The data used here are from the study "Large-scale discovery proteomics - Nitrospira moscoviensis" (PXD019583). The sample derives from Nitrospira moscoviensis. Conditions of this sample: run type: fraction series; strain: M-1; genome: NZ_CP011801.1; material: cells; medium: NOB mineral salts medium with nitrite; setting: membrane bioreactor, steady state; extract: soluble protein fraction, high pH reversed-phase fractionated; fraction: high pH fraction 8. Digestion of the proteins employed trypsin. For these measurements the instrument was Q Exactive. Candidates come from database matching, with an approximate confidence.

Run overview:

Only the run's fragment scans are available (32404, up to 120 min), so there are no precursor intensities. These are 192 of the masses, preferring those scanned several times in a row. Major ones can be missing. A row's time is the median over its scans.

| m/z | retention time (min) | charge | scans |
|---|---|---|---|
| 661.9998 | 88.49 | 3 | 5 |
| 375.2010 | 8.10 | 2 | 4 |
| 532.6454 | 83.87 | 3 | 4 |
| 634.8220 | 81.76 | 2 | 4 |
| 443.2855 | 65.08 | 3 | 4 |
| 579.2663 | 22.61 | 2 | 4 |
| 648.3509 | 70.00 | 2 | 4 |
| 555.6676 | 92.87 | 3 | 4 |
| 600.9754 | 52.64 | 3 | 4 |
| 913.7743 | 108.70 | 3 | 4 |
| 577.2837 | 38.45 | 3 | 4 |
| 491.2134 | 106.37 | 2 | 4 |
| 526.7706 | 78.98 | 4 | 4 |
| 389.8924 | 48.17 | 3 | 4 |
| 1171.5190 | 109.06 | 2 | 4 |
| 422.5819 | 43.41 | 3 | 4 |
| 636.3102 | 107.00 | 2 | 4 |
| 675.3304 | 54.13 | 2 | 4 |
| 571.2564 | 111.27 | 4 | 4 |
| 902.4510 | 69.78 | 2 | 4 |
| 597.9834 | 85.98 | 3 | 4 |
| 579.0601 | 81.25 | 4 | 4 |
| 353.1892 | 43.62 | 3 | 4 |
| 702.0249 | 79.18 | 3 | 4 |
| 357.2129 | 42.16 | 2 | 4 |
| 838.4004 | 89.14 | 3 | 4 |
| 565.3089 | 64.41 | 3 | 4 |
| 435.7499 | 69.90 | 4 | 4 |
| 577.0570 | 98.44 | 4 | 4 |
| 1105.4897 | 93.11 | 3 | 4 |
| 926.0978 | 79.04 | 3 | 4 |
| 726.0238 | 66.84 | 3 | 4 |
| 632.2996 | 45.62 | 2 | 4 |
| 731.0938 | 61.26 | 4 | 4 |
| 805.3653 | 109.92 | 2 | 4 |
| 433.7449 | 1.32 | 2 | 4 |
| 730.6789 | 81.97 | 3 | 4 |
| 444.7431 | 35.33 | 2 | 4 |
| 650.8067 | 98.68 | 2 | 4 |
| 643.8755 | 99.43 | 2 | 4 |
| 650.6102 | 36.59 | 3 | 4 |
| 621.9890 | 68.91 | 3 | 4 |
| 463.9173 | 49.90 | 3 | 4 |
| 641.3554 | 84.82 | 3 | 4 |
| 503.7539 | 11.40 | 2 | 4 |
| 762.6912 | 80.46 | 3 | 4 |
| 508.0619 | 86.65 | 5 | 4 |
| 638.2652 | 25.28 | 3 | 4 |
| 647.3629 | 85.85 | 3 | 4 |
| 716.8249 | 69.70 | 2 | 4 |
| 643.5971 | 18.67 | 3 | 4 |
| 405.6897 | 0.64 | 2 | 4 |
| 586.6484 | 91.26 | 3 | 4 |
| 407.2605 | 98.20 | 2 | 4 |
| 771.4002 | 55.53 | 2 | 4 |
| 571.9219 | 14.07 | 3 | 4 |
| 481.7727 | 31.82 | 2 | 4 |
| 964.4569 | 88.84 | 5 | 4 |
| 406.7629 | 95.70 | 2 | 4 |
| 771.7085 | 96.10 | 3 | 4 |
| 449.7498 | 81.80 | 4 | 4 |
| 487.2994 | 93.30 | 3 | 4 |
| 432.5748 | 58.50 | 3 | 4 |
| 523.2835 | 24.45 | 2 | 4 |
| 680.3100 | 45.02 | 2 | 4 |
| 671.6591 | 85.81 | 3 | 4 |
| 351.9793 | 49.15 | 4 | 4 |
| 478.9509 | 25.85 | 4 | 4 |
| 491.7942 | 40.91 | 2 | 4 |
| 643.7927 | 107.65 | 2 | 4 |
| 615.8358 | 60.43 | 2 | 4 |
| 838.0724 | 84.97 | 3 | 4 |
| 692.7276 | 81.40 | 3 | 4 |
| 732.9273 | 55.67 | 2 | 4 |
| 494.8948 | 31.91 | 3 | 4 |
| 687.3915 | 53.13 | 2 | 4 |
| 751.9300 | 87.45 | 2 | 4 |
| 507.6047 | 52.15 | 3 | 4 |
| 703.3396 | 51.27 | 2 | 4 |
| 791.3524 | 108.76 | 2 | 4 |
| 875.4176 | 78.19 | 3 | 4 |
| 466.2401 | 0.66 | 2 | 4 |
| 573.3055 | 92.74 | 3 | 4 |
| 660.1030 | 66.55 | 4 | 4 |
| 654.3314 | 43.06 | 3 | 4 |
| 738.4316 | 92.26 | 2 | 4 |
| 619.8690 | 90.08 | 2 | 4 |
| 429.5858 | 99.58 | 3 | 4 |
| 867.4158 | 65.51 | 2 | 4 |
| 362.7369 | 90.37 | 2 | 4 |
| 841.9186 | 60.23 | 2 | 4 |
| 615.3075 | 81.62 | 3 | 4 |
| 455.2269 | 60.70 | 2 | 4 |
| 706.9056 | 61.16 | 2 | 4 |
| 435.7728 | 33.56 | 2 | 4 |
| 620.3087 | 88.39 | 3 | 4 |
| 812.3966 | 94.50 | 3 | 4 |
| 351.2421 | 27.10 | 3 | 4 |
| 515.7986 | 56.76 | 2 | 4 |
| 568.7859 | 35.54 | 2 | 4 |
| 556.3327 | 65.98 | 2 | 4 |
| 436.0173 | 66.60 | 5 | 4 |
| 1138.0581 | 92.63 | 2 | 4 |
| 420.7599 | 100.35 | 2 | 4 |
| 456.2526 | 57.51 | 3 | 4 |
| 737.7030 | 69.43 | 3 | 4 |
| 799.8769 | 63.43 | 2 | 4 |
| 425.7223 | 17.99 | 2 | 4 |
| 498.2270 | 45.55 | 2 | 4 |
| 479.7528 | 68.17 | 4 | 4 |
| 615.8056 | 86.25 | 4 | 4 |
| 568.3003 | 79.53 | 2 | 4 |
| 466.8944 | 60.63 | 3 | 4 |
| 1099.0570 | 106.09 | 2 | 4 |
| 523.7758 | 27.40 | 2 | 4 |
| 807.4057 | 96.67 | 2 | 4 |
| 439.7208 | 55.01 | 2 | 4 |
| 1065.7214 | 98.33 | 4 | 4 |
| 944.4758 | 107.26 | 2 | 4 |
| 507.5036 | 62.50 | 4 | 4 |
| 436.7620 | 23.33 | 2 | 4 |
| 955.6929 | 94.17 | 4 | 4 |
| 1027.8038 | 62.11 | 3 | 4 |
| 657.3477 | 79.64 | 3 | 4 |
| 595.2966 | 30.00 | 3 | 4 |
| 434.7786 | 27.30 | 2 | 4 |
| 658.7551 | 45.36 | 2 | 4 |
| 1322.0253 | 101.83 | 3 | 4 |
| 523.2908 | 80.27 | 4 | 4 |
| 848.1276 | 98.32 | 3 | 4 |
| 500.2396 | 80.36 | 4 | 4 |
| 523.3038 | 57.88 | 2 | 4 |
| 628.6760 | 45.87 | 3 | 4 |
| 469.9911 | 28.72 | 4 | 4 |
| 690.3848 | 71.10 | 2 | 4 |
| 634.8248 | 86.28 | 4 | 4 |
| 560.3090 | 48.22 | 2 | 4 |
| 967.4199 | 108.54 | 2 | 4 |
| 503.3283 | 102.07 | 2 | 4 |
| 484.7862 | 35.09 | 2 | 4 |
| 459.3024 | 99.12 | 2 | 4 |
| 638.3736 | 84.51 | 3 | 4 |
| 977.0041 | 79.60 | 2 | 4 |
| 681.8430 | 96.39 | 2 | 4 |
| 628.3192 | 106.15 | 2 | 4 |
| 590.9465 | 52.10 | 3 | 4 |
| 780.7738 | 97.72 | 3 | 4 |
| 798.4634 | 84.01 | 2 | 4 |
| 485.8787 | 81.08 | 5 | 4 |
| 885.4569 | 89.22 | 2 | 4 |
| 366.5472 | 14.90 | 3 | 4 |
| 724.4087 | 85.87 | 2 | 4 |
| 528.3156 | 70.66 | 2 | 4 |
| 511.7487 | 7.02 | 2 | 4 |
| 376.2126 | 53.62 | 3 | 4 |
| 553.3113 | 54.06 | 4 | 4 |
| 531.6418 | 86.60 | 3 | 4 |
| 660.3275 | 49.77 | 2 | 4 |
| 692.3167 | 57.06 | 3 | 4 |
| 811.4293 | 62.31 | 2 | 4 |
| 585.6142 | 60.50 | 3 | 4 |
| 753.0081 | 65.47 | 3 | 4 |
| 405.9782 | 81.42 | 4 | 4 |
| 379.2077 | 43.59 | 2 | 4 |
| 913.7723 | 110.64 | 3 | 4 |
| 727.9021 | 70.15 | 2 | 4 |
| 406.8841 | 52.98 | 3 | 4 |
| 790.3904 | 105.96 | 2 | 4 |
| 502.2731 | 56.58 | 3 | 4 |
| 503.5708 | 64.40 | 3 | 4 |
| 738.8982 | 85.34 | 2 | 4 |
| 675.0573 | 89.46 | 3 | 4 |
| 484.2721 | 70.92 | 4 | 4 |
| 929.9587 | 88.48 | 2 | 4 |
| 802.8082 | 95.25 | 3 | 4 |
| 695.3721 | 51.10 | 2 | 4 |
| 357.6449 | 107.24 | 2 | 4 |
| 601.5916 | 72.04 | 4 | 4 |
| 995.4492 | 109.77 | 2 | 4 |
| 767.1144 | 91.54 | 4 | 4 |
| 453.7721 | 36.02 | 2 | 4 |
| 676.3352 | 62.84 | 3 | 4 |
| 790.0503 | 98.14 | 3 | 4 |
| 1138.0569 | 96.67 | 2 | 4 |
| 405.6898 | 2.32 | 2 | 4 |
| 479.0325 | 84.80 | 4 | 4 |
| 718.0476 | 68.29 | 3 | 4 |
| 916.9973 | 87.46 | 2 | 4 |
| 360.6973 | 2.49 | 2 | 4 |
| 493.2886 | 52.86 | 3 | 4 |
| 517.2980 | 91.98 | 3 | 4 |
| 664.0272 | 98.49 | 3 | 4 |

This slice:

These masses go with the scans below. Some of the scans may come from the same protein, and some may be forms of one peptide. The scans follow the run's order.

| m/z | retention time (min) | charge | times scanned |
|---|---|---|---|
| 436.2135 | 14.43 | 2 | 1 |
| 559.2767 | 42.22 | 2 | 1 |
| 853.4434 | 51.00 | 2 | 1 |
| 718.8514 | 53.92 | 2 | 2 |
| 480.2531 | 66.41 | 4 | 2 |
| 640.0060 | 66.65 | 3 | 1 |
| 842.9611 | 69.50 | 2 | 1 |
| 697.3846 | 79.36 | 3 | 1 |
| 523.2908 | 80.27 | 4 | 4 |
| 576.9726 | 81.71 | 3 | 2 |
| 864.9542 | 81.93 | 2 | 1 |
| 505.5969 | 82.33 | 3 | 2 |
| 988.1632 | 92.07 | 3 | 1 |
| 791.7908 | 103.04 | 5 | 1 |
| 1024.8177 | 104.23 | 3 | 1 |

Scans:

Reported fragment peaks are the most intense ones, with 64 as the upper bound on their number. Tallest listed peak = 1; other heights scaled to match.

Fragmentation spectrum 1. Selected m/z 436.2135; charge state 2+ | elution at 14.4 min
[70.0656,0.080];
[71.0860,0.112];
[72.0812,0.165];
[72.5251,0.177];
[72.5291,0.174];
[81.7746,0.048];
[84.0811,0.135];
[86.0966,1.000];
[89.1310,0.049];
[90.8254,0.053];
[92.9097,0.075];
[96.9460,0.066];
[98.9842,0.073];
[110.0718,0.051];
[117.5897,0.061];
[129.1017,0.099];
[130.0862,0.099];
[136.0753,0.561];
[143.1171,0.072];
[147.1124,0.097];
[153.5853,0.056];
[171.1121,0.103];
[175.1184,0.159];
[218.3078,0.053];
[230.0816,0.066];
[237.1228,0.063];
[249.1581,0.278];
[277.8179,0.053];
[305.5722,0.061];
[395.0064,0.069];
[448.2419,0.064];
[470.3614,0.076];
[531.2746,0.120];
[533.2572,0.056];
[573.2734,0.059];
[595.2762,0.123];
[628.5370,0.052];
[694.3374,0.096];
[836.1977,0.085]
Annotation:
147.1124  y_1
448.2419  y_4
595.2762  y_5
129.1017  y_1-H2O
130.0862  y_1-NH3
531.2746  y_5-CH4SO
694.3374  y_6-CH4SO
249.1581  a_2
72.0812  Imm-V
84.0811  Imm-K-NH3
86.0966  Imm-L/I
136.0753  Imm-Y
Proposed peptides:
#1 LYM(ox)DSVK, probability 0.95
From: Glutathionylspermidine synthase pre-ATP-grasp-like domain-containing protein (NITMOv2_4077, A0A0K2GHR0)

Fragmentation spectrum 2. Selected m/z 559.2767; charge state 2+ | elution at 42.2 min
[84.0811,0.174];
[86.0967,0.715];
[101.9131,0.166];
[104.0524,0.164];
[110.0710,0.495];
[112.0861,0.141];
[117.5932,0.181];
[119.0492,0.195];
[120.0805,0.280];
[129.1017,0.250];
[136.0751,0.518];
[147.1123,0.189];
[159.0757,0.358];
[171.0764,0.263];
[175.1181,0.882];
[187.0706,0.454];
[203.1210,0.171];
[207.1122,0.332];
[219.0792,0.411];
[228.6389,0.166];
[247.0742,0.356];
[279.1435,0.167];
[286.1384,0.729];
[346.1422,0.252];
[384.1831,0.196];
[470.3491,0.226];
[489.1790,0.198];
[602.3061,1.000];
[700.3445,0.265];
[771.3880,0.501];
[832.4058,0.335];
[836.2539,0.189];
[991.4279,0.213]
Annotation:
175.1181  y_1
602.3061  y_5
832.4058  y_7
187.0706  b_2
286.1384  b_3
159.0757  a_2
104.0524  Imm-M
112.0861  Imm-R-NH3
Proposed peptides:
#1 DAVMVPC(cam)AVR, probability 0.90
From: Glutathionylspermidine synthase pre-ATP-grasp-like domain-containing protein (NITMOv2_4077, A0A0K2GHR0)

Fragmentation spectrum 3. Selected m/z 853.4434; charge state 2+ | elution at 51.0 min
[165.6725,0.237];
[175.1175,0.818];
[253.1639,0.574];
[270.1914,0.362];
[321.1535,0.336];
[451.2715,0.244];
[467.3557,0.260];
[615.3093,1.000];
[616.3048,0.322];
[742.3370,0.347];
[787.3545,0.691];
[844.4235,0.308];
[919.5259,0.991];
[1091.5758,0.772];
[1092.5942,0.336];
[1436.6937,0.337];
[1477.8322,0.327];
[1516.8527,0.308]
Annotation:
175.1175  y_1
451.2715  y_3
919.5259  y_8
1091.5758  y_10
1436.6937  y_13
270.1914  b_2
615.3093  b_5
787.3545  b_7
321.1535  y_2-NH3
253.1639  b_2-NH3
844.4235  precursor-H2O^2
Proposed peptides:
#1 LRTEDGDQAVGLIYR, probability 0.90
From: Glutathionylspermidine synthase pre-ATP-grasp-like domain-containing protein (NITMOv2_4077, A0A0K2GHR0)

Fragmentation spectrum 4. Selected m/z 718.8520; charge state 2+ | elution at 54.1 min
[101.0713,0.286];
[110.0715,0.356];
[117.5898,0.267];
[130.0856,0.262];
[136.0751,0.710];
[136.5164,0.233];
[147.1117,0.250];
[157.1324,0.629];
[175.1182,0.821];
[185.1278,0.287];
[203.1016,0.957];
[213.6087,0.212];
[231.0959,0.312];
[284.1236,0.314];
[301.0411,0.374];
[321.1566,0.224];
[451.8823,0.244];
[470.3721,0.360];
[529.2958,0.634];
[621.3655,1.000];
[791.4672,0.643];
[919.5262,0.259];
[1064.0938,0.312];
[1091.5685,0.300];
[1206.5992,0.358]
Against scan 3, the neutral mass is about 269.18 Da lighter. Recurring here: that scan's y_1, y_8 and y_10.
Annotation:
175.1182  y_1
621.3655  y_5
791.4672  y_7
919.5262  y_8
1091.5685  y_10
1206.5992  y_11
231.0959  b_2
321.1566  y_2-NH3
203.1016  a_2
101.0713  Imm-Q
136.0751  Imm-Y
Proposed peptides:
#1 TEDGDQAVGLIYR, probability 0.99
From: Glutathionylspermidine synthase pre-ATP-grasp-like domain-containing protein (NITMOv2_4077, A0A0K2GHR0)

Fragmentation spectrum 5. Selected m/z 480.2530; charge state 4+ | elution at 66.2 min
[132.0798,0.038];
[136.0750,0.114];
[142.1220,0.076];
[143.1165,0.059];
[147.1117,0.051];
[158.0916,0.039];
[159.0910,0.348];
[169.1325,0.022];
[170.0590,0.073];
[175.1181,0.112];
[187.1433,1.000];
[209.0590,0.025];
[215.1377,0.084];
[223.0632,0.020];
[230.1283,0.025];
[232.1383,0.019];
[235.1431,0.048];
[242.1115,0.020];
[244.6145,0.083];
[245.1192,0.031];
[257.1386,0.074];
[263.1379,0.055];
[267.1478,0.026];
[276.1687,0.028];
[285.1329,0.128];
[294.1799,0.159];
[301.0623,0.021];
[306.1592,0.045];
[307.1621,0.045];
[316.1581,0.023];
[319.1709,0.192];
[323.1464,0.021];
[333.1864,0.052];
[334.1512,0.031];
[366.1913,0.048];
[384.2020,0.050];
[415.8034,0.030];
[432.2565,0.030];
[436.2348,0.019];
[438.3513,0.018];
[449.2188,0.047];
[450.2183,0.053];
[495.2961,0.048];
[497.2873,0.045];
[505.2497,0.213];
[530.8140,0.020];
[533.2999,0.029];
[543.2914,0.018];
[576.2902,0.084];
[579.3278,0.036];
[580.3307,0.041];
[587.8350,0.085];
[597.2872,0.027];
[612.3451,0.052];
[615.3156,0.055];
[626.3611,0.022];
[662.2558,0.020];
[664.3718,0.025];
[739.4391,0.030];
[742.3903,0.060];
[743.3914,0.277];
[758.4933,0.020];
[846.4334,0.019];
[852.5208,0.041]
Annotation:
175.1181  y_1
319.1709  y_3
505.2497  y_4
576.2902  y_5
285.1329  b_2
384.2020  b_3
497.2873  b_4
615.3156  b_11^2
158.0916  y_1-NH3
244.6145  y_4-NH3^2
366.1913  b_3-H2O
257.1386  a_2
242.1115  int PSG
159.0910  Imm-W
Proposed peptides:
#1 HFVIKPSGFSELAWGSR, probability 0.99
From: Glutathionylspermidine synthase pre-ATP-grasp-like domain-containing protein (NITMOv2_4077, A0A0K2GHR0)

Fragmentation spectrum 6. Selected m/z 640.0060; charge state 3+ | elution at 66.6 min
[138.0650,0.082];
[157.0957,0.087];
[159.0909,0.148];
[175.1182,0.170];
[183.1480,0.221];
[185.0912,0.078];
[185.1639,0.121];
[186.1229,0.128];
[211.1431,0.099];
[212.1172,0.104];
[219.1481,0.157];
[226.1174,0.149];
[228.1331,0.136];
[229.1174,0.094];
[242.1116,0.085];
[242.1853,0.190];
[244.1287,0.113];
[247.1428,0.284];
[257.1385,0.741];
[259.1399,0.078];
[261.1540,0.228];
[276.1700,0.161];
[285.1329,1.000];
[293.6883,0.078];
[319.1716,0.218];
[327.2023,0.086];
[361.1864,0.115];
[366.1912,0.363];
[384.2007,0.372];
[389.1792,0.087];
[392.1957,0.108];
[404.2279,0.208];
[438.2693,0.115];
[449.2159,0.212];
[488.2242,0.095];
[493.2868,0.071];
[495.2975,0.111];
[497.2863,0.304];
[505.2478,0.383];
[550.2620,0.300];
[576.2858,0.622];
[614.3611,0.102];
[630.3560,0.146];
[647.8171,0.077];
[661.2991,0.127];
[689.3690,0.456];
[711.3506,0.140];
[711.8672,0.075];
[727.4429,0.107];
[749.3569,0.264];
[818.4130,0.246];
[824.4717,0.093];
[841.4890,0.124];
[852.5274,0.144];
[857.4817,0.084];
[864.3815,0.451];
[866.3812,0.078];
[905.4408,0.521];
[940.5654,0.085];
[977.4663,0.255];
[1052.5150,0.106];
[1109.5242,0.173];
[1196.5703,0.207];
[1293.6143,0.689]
The same neutral mass as scan 5, at another charge and at about the same time. Recurring here: scan 5's b_2, b_3, b_4, y_1, y_3, y_4 and y_5.
Annotation:
175.1182  y_1
319.1716  y_3
505.2478  y_4
576.2858  y_5
689.3690  y_6
818.4130  y_7
905.4408  y_8
1052.5150  y_9
1109.5242  y_10
1196.5703  y_11
1293.6143  y_12
711.3506  y_13^2
285.1329  b_2
384.2007  b_3
497.2863  b_4
488.2242  y_4-NH3
366.1912  b_3-H2O
257.1385  a_2
157.0957  int PS-CO
185.0912  int PS
219.1481  int FV-CO
242.1116  int PSG
242.1853  int IK
247.1428  int FV
389.1792  int PSGF
159.0909  Imm-W
Proposed peptides:
#1 HFVIKPSGFSELAWGSR, probability 0.90
From: Glutathionylspermidine synthase pre-ATP-grasp-like domain-containing protein (NITMOv2_4077, A0A0K2GHR0)
Probable second peptide in the scan: FKQPILNVLDAQTGMNK (3+), giving y_2 261.1540, b_2 276.1700, y_3 392.1957, b_3 404.2279, y_4 449.2159, y_5 550.2620, b_5 614.3611, b_6 727.4429, y_7 749.3569, b_7 841.4890, y_8 864.3815, y_9 977.4663

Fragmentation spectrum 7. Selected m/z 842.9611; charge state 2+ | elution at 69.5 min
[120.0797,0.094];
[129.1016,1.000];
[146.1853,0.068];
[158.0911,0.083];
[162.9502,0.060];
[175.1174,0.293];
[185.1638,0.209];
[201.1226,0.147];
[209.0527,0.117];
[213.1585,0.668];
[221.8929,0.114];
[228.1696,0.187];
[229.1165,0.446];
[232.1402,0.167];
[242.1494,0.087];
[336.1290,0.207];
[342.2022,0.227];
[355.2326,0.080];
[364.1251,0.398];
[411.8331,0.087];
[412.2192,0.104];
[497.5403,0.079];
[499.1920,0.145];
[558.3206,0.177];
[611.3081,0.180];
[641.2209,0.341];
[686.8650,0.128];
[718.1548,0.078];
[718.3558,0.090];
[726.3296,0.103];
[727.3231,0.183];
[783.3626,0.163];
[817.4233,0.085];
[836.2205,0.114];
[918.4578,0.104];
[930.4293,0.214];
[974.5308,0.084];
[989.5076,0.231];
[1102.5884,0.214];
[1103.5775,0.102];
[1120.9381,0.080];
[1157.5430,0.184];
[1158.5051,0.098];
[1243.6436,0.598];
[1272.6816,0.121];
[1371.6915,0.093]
Annotation:
558.3206  y_5
718.3558  y_6
817.4233  y_7
918.4578  y_8
989.5076  y_9
1102.5884  y_10
1272.6816  y_12
229.1165  b_2
342.2022  b_3
129.1016  y_1-H2O
201.1226  a_2
242.1494  int LAG
355.2326  int LAGI
412.2192  int PADK
Proposed peptides:
#1 VELAGILATVC(cam)PADKK, probability 0.90
From: Glutathionylspermidine synthase pre-ATP-grasp-like domain-containing protein (NITMOv2_4077, A0A0K2GHR0)

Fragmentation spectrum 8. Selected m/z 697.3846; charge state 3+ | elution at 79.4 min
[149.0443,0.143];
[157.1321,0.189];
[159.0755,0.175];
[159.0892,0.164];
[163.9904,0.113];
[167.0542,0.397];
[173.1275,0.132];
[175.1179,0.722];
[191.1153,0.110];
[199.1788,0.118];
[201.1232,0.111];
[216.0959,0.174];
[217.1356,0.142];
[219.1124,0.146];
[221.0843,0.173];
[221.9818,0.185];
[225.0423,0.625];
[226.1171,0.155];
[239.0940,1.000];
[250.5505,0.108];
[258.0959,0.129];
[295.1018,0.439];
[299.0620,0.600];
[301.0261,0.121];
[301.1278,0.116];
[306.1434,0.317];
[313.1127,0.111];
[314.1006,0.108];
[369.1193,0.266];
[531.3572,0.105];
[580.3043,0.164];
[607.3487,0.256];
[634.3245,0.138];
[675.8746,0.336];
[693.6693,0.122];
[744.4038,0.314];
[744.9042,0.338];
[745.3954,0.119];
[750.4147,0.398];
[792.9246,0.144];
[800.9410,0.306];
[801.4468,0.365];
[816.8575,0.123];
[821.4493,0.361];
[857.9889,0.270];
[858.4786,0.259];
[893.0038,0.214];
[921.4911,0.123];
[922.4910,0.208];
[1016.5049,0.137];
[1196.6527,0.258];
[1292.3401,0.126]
Annotation:
175.1179  y_1
607.3487  y_9^2
675.8746  y_10^2
744.4038  y_11^2
800.9410  y_12^2
893.0038  y_14^2
159.0755  b_2
306.1434  b_3
1196.6527  y_9-NH3
159.0892  Imm-W
744.9042  y_11^2 M+1
801.4468  y_12^2 M+1
Proposed peptides:
#1 SAFALLHHPLLRPFWER, probability 0.90
From: Glutathionylspermidine synthase pre-ATP-grasp-like domain-containing protein (NITMOv2_4077, A0A0K2GHR0)

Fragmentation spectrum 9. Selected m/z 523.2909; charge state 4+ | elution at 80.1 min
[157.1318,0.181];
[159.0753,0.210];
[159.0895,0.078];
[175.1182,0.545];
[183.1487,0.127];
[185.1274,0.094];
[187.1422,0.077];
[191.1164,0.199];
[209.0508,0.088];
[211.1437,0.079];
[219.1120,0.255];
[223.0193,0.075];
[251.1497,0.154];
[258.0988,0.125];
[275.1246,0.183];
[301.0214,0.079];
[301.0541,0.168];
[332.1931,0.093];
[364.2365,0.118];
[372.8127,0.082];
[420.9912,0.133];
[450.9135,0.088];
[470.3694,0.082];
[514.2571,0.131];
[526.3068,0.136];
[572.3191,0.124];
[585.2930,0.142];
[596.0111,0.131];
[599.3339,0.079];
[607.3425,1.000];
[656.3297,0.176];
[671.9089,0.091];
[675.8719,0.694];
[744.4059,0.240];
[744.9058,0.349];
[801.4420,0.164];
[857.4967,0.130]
Same neutral mass as scan 8, in a different charge state. Shared peaks include scan 8's b_2, y_1, y_9^2, y_10^2 and y_11^2.
Annotation:
175.1182  y_1
607.3425  y_9^2
675.8719  y_10^2
450.9135  y_10^3
744.4059  y_11^2
159.0753  b_2
157.1318  int AL-CO
183.1487  int PL-CO
185.1274  int AL
191.1164  int AF-CO
211.1437  int PL
219.1120  int AF
251.1497  int LH
275.1246  int HH
332.1931  int FAL
159.0895  Imm-W
744.9058  y_11^2 M+1
Proposed peptides:
#1 SAFALLHHPLLRPFWER, probability 0.90
From: Glutathionylspermidine synthase pre-ATP-grasp-like domain-containing protein (NITMOv2_4077, A0A0K2GHR0)

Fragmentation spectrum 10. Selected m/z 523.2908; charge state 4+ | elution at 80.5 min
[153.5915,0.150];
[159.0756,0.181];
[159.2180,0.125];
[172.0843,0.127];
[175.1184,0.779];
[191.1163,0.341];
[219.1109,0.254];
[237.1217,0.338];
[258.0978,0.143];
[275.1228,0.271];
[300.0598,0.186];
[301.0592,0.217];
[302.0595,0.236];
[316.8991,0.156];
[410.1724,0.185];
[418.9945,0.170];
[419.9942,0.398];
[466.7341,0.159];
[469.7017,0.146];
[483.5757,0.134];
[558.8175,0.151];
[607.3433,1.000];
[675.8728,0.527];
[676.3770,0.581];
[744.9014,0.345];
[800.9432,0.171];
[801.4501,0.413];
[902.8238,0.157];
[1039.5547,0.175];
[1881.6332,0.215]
Same precursor as scan 9 and at about the same time. The peaks in common include scan 9's b_2, y_1, y_9^2 and y_10^2.
Annotation:
175.1184  y_1
558.8175  y_8^2
607.3433  y_9^2
675.8728  y_10^2
159.0756  b_2
676.3770  y_10^2 M+1
Proposed peptides:
#1 SAFALLHHPLLRPFWER, probability 0.90
From: Glutathionylspermidine synthase pre-ATP-grasp-like domain-containing protein (NITMOv2_4077, A0A0K2GHR0)

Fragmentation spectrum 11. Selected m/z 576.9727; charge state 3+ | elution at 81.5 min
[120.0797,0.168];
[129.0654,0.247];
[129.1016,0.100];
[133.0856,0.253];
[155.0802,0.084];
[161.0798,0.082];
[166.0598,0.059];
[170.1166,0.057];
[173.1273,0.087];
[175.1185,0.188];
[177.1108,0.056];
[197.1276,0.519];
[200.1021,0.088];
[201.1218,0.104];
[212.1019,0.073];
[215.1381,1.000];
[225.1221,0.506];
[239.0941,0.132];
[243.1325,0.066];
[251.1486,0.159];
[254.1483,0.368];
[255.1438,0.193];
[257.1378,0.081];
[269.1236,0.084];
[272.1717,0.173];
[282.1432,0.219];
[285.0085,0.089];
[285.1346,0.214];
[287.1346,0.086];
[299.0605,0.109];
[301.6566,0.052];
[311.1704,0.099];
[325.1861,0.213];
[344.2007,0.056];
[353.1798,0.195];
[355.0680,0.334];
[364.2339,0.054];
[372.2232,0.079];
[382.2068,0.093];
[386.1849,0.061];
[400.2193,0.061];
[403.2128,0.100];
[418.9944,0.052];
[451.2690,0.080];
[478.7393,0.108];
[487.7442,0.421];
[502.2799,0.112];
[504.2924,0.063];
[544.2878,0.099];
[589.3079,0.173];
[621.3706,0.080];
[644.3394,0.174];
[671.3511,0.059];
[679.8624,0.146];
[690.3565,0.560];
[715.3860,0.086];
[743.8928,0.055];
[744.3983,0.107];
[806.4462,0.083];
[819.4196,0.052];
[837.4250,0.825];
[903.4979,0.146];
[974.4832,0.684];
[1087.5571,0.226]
Annotation:
175.1185  y_1
272.1717  y_2
403.2128  y_3
502.2799  y_4
589.3079  y_5
690.3565  y_6
837.4250  y_7
974.4832  y_8
487.7442  y_8^2
1087.5571  y_9
544.2878  y_9^2
644.3394  y_11^2
679.8624  y_12^2
715.3860  y_13^2
743.8928  y_14^2
243.1325  b_2
255.1438  y_2-NH3
386.1849  y_3-NH3
819.4196  y_7-H2O
478.7393  y_8-H2O^2
671.3511  y_12-NH3^2
225.1221  b_2-H2O
282.1432  b_3-H2O
353.1798  b_4-H2O
215.1381  a_2
129.0654  int GA
173.1273  int SL-CO
200.1021  int GAA
201.1218  int SL
251.1486  int LH
257.1378  int HF-CO
285.1346  int HF
287.1346  int GAAS
364.2339  int LLH
120.0797  Imm-F
Proposed peptides:
#1 ELGAASLLHFTSVMPR, probability 0.99
From: Glutathionylspermidine synthase pre-ATP-grasp-like domain-containing protein (NITMOv2_4077, A0A0K2GHR0)

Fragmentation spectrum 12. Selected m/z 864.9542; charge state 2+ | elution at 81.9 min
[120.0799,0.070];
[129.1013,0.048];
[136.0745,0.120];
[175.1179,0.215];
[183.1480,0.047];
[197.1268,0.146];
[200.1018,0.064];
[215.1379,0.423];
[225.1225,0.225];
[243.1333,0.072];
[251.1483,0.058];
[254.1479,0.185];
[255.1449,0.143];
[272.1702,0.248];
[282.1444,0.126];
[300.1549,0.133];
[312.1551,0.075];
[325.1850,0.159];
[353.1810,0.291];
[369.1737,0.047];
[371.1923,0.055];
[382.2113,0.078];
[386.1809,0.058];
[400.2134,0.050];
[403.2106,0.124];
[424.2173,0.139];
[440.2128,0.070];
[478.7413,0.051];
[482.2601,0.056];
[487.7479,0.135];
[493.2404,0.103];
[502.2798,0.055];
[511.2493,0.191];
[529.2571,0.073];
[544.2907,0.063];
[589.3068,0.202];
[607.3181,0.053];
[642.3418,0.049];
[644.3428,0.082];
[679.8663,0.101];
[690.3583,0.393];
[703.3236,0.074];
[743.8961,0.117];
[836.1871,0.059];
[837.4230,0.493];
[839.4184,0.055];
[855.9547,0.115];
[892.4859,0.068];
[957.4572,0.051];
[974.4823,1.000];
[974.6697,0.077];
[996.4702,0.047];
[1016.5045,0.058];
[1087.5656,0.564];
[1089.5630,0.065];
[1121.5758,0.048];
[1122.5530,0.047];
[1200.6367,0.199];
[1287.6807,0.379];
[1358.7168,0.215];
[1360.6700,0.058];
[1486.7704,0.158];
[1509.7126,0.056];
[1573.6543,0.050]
The same neutral mass as scan 11, at another charge and at about the same time. The peaks in common include scan 11's y_7, y_8, y_8^2, y_9, y_9^2, y_11^2, y_12^2 and y_14^2.
Annotation:
175.1179  y_1
272.1702  y_2
403.2106  y_3
502.2798  y_4
589.3068  y_5
690.3583  y_6
837.4230  y_7
974.4823  y_8
487.7479  y_8^2
1087.5656  y_9
544.2907  y_9^2
1200.6367  y_10
1287.6807  y_11
644.3428  y_11^2
1358.7168  y_12
679.8663  y_12^2
1486.7704  y_14
743.8961  y_14^2
243.1333  b_2
300.1549  b_3
371.1923  b_4
529.2571  b_6
642.3418  b_7
892.4859  b_9
255.1449  y_2-NH3
386.1809  y_3-NH3
957.4572  y_8-NH3
478.7413  y_8-H2O^2
225.1225  b_2-H2O
282.1444  b_3-H2O
353.1810  b_4-H2O
424.2173  b_5-H2O
511.2493  b_6-H2O
215.1379  a_2
855.9547  precursor-H2O^2
200.1018  int GAA
251.1483  int LH
120.0799  Imm-F
Proposed peptides:
#1 ELGAASLLHFTSVMPR, probability 0.99
From: Glutathionylspermidine synthase pre-ATP-grasp-like domain-containing protein (NITMOv2_4077, A0A0K2GHR0)

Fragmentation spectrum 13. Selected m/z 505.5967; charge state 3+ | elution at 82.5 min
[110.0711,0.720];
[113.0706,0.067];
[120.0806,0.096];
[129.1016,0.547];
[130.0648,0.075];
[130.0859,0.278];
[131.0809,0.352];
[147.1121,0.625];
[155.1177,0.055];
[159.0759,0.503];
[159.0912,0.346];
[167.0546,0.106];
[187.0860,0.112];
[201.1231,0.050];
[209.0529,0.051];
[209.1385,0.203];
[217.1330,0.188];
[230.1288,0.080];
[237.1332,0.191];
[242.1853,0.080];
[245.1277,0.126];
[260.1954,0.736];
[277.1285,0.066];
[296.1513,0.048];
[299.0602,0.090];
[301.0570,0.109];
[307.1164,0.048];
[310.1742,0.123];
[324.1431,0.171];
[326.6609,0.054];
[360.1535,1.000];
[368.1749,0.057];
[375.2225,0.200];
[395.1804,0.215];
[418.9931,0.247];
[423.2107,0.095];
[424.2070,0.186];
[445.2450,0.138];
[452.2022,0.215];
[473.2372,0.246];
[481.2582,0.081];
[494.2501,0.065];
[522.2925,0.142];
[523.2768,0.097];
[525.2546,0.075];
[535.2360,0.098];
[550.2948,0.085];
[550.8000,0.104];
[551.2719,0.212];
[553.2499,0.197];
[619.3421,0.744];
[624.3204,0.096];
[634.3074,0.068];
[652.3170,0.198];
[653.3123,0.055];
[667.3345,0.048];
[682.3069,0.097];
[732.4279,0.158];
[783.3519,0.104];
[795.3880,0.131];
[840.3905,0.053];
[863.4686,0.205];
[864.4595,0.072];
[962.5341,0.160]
Annotation:
147.1121  y_1
260.1954  y_2
375.2225  y_3
522.2925  y_4
619.3421  y_5
310.1742  y_5^2
732.4279  y_6
863.4686  y_7
962.5341  y_8
550.2948  y_9^2
159.0759  b_2
553.2499  b_5
277.1285  b_5^2
652.3170  b_6
326.6609  b_6^2
783.3519  b_7
129.1016  y_1-H2O
130.0859  y_1-NH3
242.1853  y_2-H2O
535.2360  b_5-H2O
634.3074  b_6-H2O
131.0809  a_2
525.2546  a_5
624.3204  a_6
209.1385  int HV-CO
217.1330  int PF-CO
237.1332  int HV
245.1277  int PF
296.1513  int WH-CO
324.1431  int WH
360.1535  int PFD
368.1749  int HVM
395.1804  int AWH
423.2107  int WHV
452.2022  int GAWH
473.2372  int LPFD
481.2582  int HVML
494.2501  int AWHV
110.0711  Imm-H
120.0806  Imm-F
159.0912  Imm-W
550.8000  y_9^2 M+1
Proposed peptides:
#1 TGAWHVMLPFDLK, probability 0.99
From: Uncharacterized protein (NITMOv2_1981, A0A0K2GBS0)

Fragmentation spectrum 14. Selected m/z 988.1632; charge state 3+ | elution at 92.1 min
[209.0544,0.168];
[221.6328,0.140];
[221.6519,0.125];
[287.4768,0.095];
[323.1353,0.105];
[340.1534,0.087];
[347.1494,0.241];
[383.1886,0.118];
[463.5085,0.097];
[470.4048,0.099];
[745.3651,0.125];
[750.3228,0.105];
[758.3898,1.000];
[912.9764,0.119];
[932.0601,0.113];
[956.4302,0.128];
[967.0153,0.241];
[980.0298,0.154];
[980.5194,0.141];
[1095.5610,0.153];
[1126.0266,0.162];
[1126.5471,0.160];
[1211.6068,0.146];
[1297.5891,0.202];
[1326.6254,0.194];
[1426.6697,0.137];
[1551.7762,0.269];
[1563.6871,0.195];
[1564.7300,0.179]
Annotation:
758.3898  y_7
1095.5610  y_10
1426.6697  y_13
1126.0266  y_20^2
383.1886  b_4-NH3
Proposed peptides:
#1 AQLSAAGLFADQILHESDSHIPAGATWR, probability 0.60
From: Glutathionylspermidine synthase pre-ATP-grasp-like domain-containing protein (NITMOv2_4077, A0A0K2GHR0), if the peptide is right

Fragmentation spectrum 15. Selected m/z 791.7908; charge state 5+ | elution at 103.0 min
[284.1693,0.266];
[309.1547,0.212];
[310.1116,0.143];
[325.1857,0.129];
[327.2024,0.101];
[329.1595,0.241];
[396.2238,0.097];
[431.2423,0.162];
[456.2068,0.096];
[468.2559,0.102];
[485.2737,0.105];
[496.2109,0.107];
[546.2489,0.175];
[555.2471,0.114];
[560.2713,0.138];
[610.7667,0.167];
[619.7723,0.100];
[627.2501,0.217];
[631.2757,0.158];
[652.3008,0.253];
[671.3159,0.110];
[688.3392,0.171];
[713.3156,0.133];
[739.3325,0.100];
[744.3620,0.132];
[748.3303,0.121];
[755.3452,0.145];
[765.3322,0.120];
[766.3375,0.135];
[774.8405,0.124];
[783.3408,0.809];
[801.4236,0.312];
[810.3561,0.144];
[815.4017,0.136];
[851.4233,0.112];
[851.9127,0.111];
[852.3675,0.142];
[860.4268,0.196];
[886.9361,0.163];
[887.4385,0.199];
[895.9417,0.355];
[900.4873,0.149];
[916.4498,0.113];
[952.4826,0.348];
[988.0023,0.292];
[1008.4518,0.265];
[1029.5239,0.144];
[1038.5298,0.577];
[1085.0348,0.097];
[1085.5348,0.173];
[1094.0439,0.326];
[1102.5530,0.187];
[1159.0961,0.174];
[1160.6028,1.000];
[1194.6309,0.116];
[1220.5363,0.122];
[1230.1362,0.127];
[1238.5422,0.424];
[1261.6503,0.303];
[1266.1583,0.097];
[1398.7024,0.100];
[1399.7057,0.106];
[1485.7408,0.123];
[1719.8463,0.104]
Annotation:
284.1693  y_2
431.2423  y_3
688.3392  y_5
801.4236  y_6
900.4873  y_7
1160.6028  y_9
1261.6503  y_10
1398.7024  y_11
1485.7408  y_12
1719.8463  y_14
860.4268  y_14^2
895.9417  y_15^2
952.4826  y_16^2
988.0023  y_17^2
1038.5298  y_18^2
1102.5530  y_19^2
1159.0961  y_20^2
1230.1362  y_22^2
652.3008  b_7
783.3408  b_8
1008.4518  b_10
555.2471  b_11^2
1238.5422  b_12
619.7723  b_12^2
748.3303  b_14^2
671.3159  y_5-NH3
851.4233  y_14-H2O^2
851.9127  y_14-NH3^2
886.9361  y_15-H2O^2
887.4385  y_15-NH3^2
1029.5239  y_18-H2O^2
1094.0439  y_19-NH3^2
325.1857  b_4-H2O
765.3322  b_8-H2O
496.2109  b_10-NH3^2
546.2489  b_11-H2O^2
1220.5363  b_12-H2O
610.7667  b_12-H2O^2
739.3325  b_14-H2O^2
774.8405  b_15-H2O^2
810.3561  b_16-H2O^2
755.3452  a_8
310.1116  int GHD
327.2024  int AAAL
329.1595  int WAA
456.2068  int PQTE
766.3375  b_8-H2O M+1
1399.7057  y_11 M+1
Proposed peptides:
#1 GVSVGHDMPQTEWAAALQTALASFSHTPYVLQEFHK selected as M+1, probability 0.99
From: Glutathionylspermidine synthase pre-ATP-grasp-like domain-containing protein (NITMOv2_4077, A0A0K2GHR0)

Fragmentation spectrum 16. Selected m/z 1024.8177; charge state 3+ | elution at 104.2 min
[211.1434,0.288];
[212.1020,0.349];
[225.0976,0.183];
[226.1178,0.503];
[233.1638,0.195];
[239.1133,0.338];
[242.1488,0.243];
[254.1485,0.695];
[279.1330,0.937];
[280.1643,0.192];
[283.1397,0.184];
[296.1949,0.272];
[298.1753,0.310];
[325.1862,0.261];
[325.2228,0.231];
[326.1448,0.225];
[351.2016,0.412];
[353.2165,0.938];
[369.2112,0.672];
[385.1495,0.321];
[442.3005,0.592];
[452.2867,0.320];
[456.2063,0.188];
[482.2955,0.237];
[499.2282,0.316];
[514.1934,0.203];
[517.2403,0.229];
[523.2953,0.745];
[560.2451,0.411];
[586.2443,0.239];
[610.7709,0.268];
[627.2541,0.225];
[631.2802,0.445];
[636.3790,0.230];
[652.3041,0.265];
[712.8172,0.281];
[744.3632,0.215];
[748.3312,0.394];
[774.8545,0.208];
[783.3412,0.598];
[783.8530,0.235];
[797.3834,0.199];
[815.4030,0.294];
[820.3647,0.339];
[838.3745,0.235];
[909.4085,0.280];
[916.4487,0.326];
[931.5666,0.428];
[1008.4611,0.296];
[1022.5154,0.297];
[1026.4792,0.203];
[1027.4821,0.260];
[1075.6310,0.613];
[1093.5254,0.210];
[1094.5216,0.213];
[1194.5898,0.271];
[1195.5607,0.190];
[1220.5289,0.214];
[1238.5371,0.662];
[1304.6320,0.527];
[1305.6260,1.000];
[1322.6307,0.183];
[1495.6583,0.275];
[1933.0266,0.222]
Annotation:
279.1330  y_2
517.2403  y_4
838.3745  y_7
909.4085  y_8
1093.5254  y_10
1194.5898  y_11
1322.6307  y_12
652.3041  b_7
783.3412  b_8
1008.4611  b_10
1238.5371  b_12
712.8172  b_13^2
1495.6583  b_14
748.3312  b_14^2
783.8530  b_15^2
499.2282  y_4-H2O
820.3647  y_7-H2O
1304.6320  y_12-H2O
1305.6260  y_12-NH3
226.1178  b_3-H2O
325.1862  b_4-H2O
1220.5289  b_12-H2O
610.7709  b_12-H2O^2
774.8545  b_15-H2O^2
225.0976  int SH
239.1133  int HT
242.1488  int LQ
326.1448  int SHT
456.2063  int PQTE
1094.5216  y_10 M+1
Proposed peptides:
#1 GVSVGHDMPQTEWAAALQTALASFSHTPY, probability 0.99
From: Glutathionylspermidine synthase pre-ATP-grasp-like domain-containing protein (NITMOv2_4077, A0A0K2GHR0)

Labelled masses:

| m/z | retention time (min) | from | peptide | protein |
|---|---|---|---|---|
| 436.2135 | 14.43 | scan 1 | LYM(ox)DSVK | Glutathionylspermidine synthase pre-ATP-grasp-like domain-containing protein (A0A0K2GHR0) |
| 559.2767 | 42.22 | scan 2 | DAVMVPC(cam)AVR | Glutathionylspermidine synthase pre-ATP-grasp-like domain-containing protein (A0A0K2GHR0) |
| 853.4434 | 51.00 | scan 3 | LRTEDGDQAVGLIYR | Glutathionylspermidine synthase pre-ATP-grasp-like domain-containing protein (A0A0K2GHR0) |
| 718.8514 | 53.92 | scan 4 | TEDGDQAVGLIYR | Glutathionylspermidine synthase pre-ATP-grasp-like domain-containing protein (A0A0K2GHR0) |
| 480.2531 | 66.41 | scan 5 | HFVIKPSGFSELAWGSR | Glutathionylspermidine synthase pre-ATP-grasp-like domain-containing protein (A0A0K2GHR0) |
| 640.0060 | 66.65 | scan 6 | HFVIKPSGFSELAWGSR | Glutathionylspermidine synthase pre-ATP-grasp-like domain-containing protein (A0A0K2GHR0) |
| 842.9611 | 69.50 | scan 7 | VELAGILATVC(cam)PADKK | Glutathionylspermidine synthase pre-ATP-grasp-like domain-containing protein (A0A0K2GHR0) |
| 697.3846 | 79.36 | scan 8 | SAFALLHHPLLRPFWER | Glutathionylspermidine synthase pre-ATP-grasp-like domain-containing protein (A0A0K2GHR0) |
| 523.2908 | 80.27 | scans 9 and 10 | SAFALLHHPLLRPFWER | Glutathionylspermidine synthase pre-ATP-grasp-like domain-containing protein (A0A0K2GHR0) |
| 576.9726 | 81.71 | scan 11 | ELGAASLLHFTSVMPR | Glutathionylspermidine synthase pre-ATP-grasp-like domain-containing protein (A0A0K2GHR0) |
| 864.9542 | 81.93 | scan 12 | ELGAASLLHFTSVMPR | Glutathionylspermidine synthase pre-ATP-grasp-like domain-containing protein (A0A0K2GHR0) |
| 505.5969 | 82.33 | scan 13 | TGAWHVMLPFDLK | Uncharacterized protein (A0A0K2GBS0) |
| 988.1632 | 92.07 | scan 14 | AQLSAAGLFADQILHESDSHIPAGATWR (uncertain) | Glutathionylspermidine synthase pre-ATP-grasp-like domain-containing protein (A0A0K2GHR0), if the peptide is right |
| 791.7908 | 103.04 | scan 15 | GVSVGHDMPQTEWAAALQTALASFSHTPYVLQEFHK selected as M+1 | Glutathionylspermidine synthase pre-ATP-grasp-like domain-containing protein (A0A0K2GHR0) |
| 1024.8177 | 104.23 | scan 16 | GVSVGHDMPQTEWAAALQTALASFSHTPY | Glutathionylspermidine synthase pre-ATP-grasp-like domain-containing protein (A0A0K2GHR0) |

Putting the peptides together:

- Scans 1, 2, 3, 4, 5, 6, 7, 8, 9, 10, 11, 12, 15 and 16: 10 peptides of Glutathionylspermidine synthase pre-ATP-grasp-like domain-containing protein (NITMOv2_4077, A0A0K2GHR0). These scans cover residues 85-91, 245-259, 298-330, 370-422, 458-473 and 480-489 of its 491 residues. Scan 14 may belong here too.